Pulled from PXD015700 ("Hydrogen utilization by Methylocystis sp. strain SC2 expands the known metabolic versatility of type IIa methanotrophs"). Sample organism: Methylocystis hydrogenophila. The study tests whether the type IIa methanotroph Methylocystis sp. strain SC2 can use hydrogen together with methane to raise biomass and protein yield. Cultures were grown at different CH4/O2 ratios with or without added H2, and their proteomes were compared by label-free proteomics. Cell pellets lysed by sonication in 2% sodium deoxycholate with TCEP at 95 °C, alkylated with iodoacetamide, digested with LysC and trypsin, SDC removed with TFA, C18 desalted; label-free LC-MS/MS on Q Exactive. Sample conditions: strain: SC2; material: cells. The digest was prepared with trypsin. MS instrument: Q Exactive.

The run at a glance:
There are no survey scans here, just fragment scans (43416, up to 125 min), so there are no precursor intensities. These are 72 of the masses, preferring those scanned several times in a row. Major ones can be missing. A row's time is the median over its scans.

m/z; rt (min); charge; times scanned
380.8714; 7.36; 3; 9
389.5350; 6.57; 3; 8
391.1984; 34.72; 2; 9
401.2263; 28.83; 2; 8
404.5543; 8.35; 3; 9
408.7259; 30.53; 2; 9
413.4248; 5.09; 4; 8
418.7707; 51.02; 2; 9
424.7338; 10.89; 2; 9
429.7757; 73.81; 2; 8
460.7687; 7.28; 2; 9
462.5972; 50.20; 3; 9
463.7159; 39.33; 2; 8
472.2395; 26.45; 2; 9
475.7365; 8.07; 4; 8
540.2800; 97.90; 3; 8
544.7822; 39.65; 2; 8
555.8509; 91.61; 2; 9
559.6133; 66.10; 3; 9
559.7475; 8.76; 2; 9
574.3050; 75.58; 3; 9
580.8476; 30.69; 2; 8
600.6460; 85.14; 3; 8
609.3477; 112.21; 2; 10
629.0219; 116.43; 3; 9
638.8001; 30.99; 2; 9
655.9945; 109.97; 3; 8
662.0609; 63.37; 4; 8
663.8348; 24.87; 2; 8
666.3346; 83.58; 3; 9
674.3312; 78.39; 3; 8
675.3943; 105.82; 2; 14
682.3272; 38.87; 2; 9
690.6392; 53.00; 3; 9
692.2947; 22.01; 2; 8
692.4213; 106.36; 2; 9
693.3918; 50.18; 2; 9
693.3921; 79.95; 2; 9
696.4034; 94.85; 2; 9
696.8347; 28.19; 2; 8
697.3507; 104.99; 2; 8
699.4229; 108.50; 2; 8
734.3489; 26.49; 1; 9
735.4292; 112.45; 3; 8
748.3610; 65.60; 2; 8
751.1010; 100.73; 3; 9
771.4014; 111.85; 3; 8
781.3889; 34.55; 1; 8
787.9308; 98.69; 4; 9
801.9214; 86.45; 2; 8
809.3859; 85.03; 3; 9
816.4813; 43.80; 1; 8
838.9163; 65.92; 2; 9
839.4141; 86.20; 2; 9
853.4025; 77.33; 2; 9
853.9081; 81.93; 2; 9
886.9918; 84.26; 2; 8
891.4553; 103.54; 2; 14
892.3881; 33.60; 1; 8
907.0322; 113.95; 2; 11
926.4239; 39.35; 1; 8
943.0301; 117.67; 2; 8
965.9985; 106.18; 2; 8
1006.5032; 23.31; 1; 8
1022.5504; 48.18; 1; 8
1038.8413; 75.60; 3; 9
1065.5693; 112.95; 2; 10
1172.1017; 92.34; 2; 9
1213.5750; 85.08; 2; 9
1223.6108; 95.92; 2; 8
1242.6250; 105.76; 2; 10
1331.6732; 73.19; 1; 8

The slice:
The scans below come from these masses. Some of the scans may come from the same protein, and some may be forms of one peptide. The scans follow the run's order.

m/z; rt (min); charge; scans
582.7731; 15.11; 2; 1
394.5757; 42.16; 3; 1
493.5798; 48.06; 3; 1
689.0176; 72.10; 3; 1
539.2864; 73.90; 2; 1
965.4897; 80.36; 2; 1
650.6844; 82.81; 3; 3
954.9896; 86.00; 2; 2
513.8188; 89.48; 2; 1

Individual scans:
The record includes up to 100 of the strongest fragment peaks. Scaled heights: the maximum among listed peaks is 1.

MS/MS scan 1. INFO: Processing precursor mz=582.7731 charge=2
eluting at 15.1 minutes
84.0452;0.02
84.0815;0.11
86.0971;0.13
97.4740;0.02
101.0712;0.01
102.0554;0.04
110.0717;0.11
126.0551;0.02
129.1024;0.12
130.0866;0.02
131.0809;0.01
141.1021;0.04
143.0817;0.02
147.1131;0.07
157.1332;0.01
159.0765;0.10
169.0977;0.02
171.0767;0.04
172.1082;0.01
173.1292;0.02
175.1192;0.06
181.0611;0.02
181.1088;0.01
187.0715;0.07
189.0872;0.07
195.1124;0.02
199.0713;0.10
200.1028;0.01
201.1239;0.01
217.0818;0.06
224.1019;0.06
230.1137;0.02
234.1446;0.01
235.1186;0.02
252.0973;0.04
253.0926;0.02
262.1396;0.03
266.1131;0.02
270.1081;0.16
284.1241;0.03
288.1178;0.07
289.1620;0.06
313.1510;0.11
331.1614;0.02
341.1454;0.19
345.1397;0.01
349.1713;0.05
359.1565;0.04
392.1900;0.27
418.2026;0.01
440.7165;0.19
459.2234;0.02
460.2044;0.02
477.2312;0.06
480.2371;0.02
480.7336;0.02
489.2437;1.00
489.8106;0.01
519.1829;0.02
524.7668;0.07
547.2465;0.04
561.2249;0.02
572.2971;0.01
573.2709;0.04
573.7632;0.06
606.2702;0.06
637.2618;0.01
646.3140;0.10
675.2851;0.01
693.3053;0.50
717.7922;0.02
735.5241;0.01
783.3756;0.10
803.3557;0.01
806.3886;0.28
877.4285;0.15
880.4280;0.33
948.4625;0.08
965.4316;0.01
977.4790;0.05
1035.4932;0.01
What it could be:
* ESAALSEQSDK | high
Fragment annotation: 84.0452: imm. E-H2O | 84.0815: imm. K-NH3 | 86.0971: imm. L/I | 101.0712: imm. Q | 102.0554: a1 | 129.1024: y1-H2O | 130.0866: y1-NH3 | 147.1131: y1 | 189.0872: a2 | 199.0713: b2-H2O | 217.0818: b2 | 230.1137: int. SAA | 262.1396: y2 | 270.1081: b3-H2O | 288.1178: b3 | 331.1614: y3-H2O | 341.1454: b4-H2O | 345.1397: int. SEQ | 349.1713: y3 | 359.1565: b4 | 459.2234: y4-H2O | 460.2044: y4-NH3 | 477.2312: y4 | 573.7632: precursor-H2O²⁺ | 606.2702: y5 | 693.3053: y6 | 806.3886: y7 | 877.4285: y8 | 948.4625: y9 | 1035.4932: y10
Probable second peptide in the scan: DAPPHVEENR, charge 2, m/z 582.27; its peaks: 175.1192: y1 | 187.0715: b2 | 284.1241: b3 | 289.1620: y2 | 418.2026: y3 | 547.2465: y4 | 646.3140: y5 | 783.3756: y6 | 880.4280: y7 | 977.4790: y8

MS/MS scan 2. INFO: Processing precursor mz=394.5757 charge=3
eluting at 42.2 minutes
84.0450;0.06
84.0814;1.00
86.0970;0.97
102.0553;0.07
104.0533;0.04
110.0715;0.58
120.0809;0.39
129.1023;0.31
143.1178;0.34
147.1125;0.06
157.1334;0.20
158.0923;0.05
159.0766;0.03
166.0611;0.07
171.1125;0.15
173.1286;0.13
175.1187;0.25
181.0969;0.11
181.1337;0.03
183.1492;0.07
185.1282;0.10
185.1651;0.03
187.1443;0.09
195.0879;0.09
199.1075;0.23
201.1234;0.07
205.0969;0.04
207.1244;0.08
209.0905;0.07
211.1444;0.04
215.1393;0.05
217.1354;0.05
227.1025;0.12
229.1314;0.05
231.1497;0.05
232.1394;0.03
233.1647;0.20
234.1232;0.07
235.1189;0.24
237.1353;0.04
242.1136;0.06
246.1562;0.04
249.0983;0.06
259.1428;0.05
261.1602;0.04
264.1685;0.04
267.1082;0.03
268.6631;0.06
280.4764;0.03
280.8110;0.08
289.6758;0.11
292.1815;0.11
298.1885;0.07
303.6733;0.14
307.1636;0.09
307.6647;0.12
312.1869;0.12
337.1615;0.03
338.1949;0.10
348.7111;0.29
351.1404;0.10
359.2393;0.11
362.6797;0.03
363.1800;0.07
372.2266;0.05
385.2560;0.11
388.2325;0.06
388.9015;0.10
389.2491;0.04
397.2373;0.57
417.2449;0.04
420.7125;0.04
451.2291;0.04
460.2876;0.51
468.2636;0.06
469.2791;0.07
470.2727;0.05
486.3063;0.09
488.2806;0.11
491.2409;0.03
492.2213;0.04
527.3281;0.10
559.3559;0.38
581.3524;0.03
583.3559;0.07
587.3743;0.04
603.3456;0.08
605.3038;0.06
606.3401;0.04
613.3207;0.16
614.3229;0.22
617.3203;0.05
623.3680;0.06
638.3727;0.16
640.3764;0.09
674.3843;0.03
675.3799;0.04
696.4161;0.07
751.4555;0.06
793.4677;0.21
What it could be:
* KFIPHVTLAR | high
Fragment annotation: 84.0814: imm. K-NH3 | 86.0970: imm. L/I | 110.0715: imm. H | 120.0809: imm. F | 157.1334: int. LA-CO | 158.0923: y1-NH3 | 173.1286: int. VT-CO | 175.1187: y1 | 183.1492: int. IP-CO | 185.1282: int. LA | 187.1443: int. TL-CO | 201.1234: int. VT | 207.1244: int. PH-CO | 211.1444: int. IP | 215.1393: int. TL | 229.1314: y2-NH3 | 233.1647: int. FI-CO | 235.1189: int. PH | 237.1353: int. HV | 246.1562: y2 | 259.1428: b2-NH3 | 261.1602: int. FI | 303.6733: b5-NH3²⁺ | 312.1869: b5²⁺ | 348.7111: y6²⁺ | 359.2393: y3 | 372.2266: b3-NH3 | 388.2325: y7-H2O²⁺ | 388.9015: precursor-NH3³⁺ | 397.2373: y7²⁺ | 460.2876: y4 | 469.2791: b4-NH3 | 486.3063: b4 | 559.3559: y5 | 606.3401: b5-NH3 | 623.3680: b5 | 696.4161: y6 | 793.4677: y7

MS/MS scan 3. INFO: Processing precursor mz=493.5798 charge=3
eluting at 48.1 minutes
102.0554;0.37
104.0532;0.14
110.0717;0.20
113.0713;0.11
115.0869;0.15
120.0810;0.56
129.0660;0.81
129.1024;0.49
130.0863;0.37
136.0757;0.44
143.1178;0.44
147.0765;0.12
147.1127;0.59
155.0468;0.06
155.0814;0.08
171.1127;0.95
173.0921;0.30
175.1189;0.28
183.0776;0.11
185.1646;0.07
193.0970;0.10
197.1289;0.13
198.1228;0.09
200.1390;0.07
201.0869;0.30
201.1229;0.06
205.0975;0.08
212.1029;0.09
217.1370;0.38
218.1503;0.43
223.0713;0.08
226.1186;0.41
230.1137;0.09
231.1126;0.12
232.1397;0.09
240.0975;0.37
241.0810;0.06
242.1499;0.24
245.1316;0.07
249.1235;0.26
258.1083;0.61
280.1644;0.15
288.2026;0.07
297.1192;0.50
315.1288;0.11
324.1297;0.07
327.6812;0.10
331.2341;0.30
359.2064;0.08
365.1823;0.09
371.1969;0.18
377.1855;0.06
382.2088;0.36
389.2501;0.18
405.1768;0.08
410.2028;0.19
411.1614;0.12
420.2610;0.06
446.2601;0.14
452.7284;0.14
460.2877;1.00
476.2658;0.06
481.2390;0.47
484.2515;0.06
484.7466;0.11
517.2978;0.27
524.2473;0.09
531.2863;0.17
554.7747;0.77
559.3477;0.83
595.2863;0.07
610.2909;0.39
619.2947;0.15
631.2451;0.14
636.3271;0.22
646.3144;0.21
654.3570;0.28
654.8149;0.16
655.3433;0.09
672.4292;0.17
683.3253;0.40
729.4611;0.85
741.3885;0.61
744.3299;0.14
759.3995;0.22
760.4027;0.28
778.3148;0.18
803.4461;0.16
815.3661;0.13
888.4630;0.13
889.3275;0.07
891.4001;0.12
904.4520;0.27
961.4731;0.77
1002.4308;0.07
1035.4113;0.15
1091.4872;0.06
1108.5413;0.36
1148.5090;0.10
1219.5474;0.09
What it could be:
* LGAEFGYSHGEIAK | high
Fragment annotation: 102.0554: imm. E | 110.0717: imm. H | 120.0810: imm. F | 129.0660: int. GA | 129.1024: y1-H2O | 130.0863: y1-NH3 | 136.0757: imm. Y | 143.1178: a2 | 147.1127: y1 | 171.1127: b2 | 173.0921: int. AE-CO | 183.0776: int. AE-H2O | 200.1390: y2-H2O | 201.0869: int. AE | 201.1229: y2-NH3 | 205.0975: int. FG | 218.1503: y2 | 242.1499: b3 | 324.1297: int. HGE | 327.6812: y6²⁺ | 331.2341: y3 | 405.1768: int. GAEF | 411.1614: int. SHGE | 452.7284: y8²⁺ | 481.2390: y9²⁺ | 517.2978: y5 | 554.7747: y10²⁺ | 610.2909: y11-H2O²⁺ | 619.2947: y11²⁺ | 654.3570: y6 | 654.8149: y12²⁺ | 683.3253: y13²⁺ | 741.3885: y7 | 904.4520: y8 | 961.4731: y9 | 1108.5413: y10 | 1148.5090: b11
Probable second peptide in the scan: EQGLVATIR, charge 2, m/z 493.78; its peaks: 175.1189: y1 | 258.1083: b2 | 288.2026: y2 | 315.1288: b3 | 389.2501: y3 | 460.2877: y4 | 729.4611: y7

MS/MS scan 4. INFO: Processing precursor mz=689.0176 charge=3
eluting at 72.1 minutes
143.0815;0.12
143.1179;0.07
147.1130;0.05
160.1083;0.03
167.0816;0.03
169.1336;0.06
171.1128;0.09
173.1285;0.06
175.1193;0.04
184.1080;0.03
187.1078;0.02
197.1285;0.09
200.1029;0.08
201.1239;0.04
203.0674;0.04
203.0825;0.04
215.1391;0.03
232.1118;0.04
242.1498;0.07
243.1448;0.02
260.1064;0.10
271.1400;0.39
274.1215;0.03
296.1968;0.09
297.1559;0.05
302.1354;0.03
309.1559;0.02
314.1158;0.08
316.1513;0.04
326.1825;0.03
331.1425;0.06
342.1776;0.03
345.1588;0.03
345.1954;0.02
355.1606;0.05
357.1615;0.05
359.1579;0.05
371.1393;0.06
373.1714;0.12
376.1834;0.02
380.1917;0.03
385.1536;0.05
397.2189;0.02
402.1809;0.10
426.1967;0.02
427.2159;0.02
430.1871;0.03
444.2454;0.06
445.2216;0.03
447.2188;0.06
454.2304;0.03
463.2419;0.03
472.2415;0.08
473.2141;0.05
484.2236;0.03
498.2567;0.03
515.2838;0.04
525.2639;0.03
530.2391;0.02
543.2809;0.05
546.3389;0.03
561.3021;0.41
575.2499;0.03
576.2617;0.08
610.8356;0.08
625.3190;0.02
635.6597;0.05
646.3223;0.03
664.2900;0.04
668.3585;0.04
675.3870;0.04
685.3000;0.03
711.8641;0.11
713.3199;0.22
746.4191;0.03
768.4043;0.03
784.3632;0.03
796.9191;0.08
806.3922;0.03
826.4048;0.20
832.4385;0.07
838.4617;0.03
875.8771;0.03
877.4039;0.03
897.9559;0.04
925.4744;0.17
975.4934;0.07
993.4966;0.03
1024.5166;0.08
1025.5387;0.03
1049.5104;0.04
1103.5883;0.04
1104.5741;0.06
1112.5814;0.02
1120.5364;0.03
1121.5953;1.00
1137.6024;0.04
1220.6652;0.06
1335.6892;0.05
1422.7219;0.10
What it could be:
* AAQMAGLSDVPVVIHEANDK | high
Fragment annotation: 143.0815: b2 | 143.1179: int. GL-CO | 147.1130: y1 | 169.1336: int. VP-CO | 171.1128: int. GL | 173.1285: int. LS-CO | 197.1285: int. VP | 200.1029: int. AQ | 201.1239: int. LS | 203.0674: int. SD | 232.1118: int. QM-CO | 242.1498: int. AGL | 243.1448: a3 | 260.1064: int. QM | 271.1400: b3 | 296.1968: int. VPV | 302.1354: int. SDV | 316.1513: int. LSD | 331.1425: int. AQM | 357.1615: y6²⁺ | 359.1579: y3-NH3 | 373.1714: int. GLSD | 376.1834: y3 | 380.1917: int. IHE | 385.1536: b4-NH3 | 402.1809: b4 | 445.2216: a5 | 447.2188: y4 | 454.2304: y8-H2O²⁺ | 463.2419: y8²⁺ | 473.2141: b5 | 530.2391: b6 | 546.3389: int. PVVIH | 561.3021: y10²⁺ | 576.2617: y5 | 610.8356: y11²⁺ | 625.3190: b7-H2O | 675.3870: int. PVVIHE | 711.8641: y13²⁺ | 713.3199: y6 | 768.4043: y14²⁺ | 796.9191: y15²⁺ | 826.4048: y7 | 832.4385: y16²⁺ | 897.9559: y17²⁺ | 925.4744: y8 | 1103.5883: y10-H2O | 1104.5741: y10-NH3 | 1121.5953: y10 | 1220.6652: y11 | 1335.6892: y12 | 1422.7219: y13

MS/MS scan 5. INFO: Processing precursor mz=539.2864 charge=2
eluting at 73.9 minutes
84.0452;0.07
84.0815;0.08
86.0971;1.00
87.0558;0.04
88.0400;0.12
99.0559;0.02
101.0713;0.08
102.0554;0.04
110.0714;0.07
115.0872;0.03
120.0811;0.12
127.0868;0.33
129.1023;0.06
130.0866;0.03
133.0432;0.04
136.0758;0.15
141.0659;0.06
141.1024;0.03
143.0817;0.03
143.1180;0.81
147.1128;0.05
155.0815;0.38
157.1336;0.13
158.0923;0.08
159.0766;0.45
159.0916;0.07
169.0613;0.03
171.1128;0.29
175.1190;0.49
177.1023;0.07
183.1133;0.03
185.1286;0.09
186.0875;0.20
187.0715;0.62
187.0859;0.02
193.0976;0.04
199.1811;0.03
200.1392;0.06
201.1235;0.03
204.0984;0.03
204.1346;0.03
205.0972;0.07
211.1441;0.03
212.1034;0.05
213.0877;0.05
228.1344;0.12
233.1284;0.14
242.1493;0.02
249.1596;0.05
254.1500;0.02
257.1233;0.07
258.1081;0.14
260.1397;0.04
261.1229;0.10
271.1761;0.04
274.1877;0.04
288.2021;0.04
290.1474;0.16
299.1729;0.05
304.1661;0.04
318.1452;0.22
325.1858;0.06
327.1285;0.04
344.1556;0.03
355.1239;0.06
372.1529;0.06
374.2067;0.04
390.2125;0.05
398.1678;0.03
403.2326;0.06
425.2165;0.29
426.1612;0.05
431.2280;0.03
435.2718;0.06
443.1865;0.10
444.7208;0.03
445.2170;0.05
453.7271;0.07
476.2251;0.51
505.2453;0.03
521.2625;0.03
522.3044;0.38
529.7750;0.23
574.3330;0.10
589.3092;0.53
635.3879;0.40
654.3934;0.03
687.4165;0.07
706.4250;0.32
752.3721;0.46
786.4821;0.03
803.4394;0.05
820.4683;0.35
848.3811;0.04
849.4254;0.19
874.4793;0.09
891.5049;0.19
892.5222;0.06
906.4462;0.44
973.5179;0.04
What it could be:
* DAANALSFIR | high
Fragment annotation: 86.0971: imm. L/I | 87.0558: imm. N | 88.0400: a1 | 120.0811: imm. F | 158.0923: y1-NH3 | 159.0766: a2 | 169.0613: b2-H2O | 175.1190: y1 | 187.0715: b2 | 257.1233: int. AAN | 258.1081: b3 | 271.1761: y2-NH3 | 288.2021: y2 | 299.1729: int. NAL | 344.1556: a4 | 355.1239: b4-NH3 | 372.1529: b4 | 426.1612: b5-NH3 | 435.2718: y3 | 443.1865: b5 | 522.3044: y4 | 635.3879: y5 | 706.4250: y6 | 803.4394: y7-NH3 | 820.4683: y7 | 874.4793: y8-NH3 | 891.5049: y8

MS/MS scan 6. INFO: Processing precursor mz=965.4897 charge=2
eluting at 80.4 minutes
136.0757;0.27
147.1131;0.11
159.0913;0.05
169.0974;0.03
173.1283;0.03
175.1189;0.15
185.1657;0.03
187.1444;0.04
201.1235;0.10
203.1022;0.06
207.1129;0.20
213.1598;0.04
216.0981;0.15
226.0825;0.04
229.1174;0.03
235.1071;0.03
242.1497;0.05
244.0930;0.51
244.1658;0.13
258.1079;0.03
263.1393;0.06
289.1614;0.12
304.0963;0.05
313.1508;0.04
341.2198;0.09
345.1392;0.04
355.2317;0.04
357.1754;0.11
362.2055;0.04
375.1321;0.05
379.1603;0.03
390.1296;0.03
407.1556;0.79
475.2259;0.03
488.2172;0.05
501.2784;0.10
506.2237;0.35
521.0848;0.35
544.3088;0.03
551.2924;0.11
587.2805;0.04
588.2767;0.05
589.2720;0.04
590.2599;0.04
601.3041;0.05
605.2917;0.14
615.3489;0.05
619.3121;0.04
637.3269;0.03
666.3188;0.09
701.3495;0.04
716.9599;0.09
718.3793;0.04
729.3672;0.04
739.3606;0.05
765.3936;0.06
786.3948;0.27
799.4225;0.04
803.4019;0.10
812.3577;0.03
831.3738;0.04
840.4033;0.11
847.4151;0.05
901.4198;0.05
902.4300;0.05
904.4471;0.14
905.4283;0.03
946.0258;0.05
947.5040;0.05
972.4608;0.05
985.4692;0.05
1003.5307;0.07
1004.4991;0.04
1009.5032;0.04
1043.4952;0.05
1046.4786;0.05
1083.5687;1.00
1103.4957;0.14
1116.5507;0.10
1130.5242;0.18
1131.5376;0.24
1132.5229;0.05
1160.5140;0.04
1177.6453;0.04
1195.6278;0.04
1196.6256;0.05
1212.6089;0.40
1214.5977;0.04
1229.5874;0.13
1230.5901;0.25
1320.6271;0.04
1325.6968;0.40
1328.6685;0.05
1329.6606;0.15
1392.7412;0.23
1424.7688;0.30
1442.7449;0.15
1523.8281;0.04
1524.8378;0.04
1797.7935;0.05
What it could be:
* NEYVVLEPE[+14.0157]EVAQATPK | low
* NEYVVLEPEE[+14.0157]VAQATPK | low
The peaks do not settle the modification site.
Fragment annotation for the first candidate: 136.0757: imm. Y | 147.1131: y1 | 185.1657: int. VL-CO | 201.1235: int. EV-CO | 213.1598: int. VL | 216.0981: a2 | 226.0825: b2-H2O | 229.1174: int. EV | 244.0930: b2 | 244.1658: y2 | 263.1393: int. YV | 362.2055: int. YVV | 379.1603: a3 | 390.1296: b3-NH3 | 407.1556: b3 | 488.2172: b4-H2O | 506.2237: b4 | 544.3088: y5 | 587.2805: b5-H2O | 605.2917: b5 | 615.3489: y6 | 701.3495: b6-NH3 | 718.3793: b6 | 847.4151: b7 | 1083.5687: y10 | 1212.6089: y11 | 1325.6968: y12 | 1424.7688: y13 | 1523.8281: y14 | 1524.8378: y14 M+1

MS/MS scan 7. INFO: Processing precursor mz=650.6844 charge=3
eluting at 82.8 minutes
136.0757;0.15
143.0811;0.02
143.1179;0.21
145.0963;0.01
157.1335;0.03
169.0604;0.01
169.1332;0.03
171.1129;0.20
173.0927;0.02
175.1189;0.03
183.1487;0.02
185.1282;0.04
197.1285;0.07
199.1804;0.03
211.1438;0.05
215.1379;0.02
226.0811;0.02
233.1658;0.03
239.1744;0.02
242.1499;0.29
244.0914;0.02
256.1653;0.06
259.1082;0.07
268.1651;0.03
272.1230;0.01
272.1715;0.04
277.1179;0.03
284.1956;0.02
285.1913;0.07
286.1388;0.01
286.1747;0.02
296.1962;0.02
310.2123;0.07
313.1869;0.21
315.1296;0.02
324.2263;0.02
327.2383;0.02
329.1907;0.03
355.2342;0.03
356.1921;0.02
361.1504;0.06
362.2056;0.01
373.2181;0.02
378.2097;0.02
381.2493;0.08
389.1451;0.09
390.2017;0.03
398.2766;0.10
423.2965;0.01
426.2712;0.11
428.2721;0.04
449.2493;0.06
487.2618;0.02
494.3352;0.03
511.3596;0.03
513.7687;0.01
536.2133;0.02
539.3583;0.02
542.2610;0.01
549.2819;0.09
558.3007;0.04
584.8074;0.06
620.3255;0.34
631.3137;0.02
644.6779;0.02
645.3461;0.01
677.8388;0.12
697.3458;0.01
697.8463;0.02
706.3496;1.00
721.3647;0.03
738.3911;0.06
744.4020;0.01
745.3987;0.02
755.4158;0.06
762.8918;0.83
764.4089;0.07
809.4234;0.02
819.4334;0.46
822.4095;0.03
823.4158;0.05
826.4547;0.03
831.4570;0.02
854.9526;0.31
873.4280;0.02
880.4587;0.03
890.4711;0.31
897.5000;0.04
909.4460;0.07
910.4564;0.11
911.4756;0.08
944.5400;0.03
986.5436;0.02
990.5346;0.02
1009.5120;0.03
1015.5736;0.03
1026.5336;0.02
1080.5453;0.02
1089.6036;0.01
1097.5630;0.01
What it could be:
* GLAALLGDAAADAAP[+15.9949]VERPR | medium
Fragment annotation: 143.0811: int. AA | 143.1179: a2 | 157.1335: int. LA-CO | 171.1129: b2 | 175.1189: y1 | 185.1282: int. LA | 242.1499: b3 | 244.0914: int. GDA | 256.1653: int. LAA | 272.1715: y2 | 284.1956: int. LLG | 285.1913: a4 | 286.1388: int. LGD | 313.1869: b4 | 315.1296: int. GDAA | 355.2342: int. ALLG | 398.2766: a5 | 426.2712: b5 | 428.2721: y3 | 511.3596: a6 | 513.7687: y9²⁺ | 539.3583: b6 | 584.8074: y11²⁺ | 620.3255: y12²⁺ | 644.6779: precursor-H2O³⁺ | 677.8388: y13²⁺ | 697.3458: y14-H2O²⁺ | 697.8463: y14-H2O²⁺ M+1 | 706.3496: y14²⁺ | 762.8918: y15²⁺ | 819.4334: y16²⁺ | 854.9526: y17²⁺ | 890.4711: y18²⁺ | 1009.5120: y9-NH3 | 1026.5336: y9 | 1080.5453: y10-NH3 | 1097.5630: y10

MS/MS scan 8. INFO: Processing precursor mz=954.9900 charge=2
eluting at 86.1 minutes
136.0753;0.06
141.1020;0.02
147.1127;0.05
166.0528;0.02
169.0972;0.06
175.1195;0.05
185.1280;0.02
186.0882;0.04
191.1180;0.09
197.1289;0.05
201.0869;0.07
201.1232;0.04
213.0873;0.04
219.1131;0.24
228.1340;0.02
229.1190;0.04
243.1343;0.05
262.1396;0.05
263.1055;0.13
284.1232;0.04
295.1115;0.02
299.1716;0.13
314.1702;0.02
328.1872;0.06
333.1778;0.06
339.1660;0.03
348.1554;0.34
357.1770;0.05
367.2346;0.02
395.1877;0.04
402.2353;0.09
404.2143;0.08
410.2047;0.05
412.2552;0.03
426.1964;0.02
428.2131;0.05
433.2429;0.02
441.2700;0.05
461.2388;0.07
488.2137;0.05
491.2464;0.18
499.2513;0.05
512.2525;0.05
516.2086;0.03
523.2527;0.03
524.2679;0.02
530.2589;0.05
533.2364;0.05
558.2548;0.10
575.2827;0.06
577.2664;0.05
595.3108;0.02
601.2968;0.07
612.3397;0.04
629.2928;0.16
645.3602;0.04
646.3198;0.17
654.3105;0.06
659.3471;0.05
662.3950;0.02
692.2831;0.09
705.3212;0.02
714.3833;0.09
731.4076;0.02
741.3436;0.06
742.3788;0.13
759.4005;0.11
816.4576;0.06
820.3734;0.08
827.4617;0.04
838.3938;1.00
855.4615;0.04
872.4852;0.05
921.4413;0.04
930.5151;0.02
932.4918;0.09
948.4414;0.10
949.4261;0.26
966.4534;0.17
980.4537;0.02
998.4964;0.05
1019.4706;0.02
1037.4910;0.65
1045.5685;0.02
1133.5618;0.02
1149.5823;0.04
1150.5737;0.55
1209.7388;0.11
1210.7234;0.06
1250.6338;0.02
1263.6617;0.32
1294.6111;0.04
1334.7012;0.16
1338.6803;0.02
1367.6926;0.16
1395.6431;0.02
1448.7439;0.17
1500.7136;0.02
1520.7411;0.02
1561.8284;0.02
What it could be: unassigned

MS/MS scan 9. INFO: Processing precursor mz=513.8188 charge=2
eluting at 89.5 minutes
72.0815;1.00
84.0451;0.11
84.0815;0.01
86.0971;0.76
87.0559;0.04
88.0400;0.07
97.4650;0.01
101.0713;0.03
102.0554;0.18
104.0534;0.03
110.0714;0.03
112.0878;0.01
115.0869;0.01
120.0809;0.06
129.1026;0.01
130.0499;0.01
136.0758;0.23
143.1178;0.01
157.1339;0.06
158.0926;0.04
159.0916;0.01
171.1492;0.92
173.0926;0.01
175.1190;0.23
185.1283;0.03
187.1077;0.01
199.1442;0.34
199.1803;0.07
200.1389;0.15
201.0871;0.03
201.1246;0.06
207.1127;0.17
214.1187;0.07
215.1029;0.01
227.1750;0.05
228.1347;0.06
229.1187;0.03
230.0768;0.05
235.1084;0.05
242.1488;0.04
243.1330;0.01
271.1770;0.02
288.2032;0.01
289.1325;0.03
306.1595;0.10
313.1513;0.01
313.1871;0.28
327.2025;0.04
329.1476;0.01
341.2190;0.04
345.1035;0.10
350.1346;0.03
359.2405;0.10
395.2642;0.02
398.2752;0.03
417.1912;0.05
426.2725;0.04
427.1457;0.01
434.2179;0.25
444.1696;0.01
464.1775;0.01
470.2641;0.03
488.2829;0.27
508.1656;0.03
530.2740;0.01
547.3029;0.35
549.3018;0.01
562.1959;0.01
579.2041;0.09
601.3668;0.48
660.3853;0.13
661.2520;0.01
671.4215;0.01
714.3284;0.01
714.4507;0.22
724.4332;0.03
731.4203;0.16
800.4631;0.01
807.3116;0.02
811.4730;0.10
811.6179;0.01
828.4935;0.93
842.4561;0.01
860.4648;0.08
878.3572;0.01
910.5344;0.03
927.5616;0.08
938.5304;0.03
What it could be:
* VVNLLEALR | high
Fragment annotation: 72.0815: imm. V | 84.0451: imm. E-H2O | 86.0971: imm. L/I | 87.0559: imm. N | 102.0554: imm. E | 112.0878: imm. R-NH3 | 157.1339: int. AL-CO | 158.0926: y1-NH3 | 171.1492: a2 | 173.0926: int. EA-CO | 175.1190: y1 | 185.1283: int. AL | 199.1442: b2 | 199.1803: int. LL-CO | 200.1389: int. NL-CO | 201.0871: int. EA | 214.1187: int. VN | 227.1750: int. LL | 228.1347: int. NL | 243.1330: int. LE | 271.1770: y2-NH3 | 288.2032: y2 | 313.1871: b3 | 327.2025: int. VNL | 341.2190: int. NLL | 359.2405: y3 | 398.2752: a4 | 426.2725: b4 | 470.2641: int. NLLE | 488.2829: y4 | 601.3668: y5 | 714.4507: y6 | 811.4730: y7-NH3 | 828.4935: y7 | 910.5344: y8-NH3 | 927.5616: y8

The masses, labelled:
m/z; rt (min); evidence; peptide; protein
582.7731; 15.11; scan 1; ESAALSEQSDK; Non-homologous end joining protein Ku (A0A3G8M0T5)
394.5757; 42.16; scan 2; KFIPHVTLAR; thpR
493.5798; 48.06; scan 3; LGAEFGYSHGEIAK; ParB/RepB/Spo0J family partition protein (A0A3G8M9H1)
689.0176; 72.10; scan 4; AAQMAGLSDVPVVIHEANDK; ParB/RepB/Spo0J family partition protein (A0A3G8M9H1)
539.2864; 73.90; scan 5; DAANALSFIR; thpR
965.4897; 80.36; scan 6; NEYVVLEPE[+14.0157]EVAQATPK (site uncertain); Non-homologous end joining protein Ku (A0A3G8M0T5)
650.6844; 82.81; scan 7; GLAALLGDAAADAAP[+15.9949]VERPR (uncertain); ParB/RepB/Spo0J family partition protein (A0A3G8M9H1), if the peptide is right
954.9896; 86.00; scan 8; not assigned; -
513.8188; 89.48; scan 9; VVNLLEALR; Non-homologous end joining protein Ku (A0A3G8M0T5)

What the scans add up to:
- Scans 1, 6 and 9: 3 peptides of Non-homologous end joining protein Ku (ku, A0A3G8M0T5, Methylocystis rosea). These scans cover residues 72-88 and 244-263 of its 286 residues.
- Scans 2 and 5: 2 peptides of RNA 2',3'-cyclic phosphodiesterase (thpR, A0A3G8M4X6, Methylocystis rosea). These scans cover residues 53-62 and 116-125 of its 189 residues.
- Scans 3 and 4: 2 peptides of ParB/RepB/Spo0J family partition protein (EHO51_14555, A0A3G8M9H1, Methylocystis rosea). These scans cover residues 96-115 and 143-156 of its 293 residues. Scan 7 may belong here too.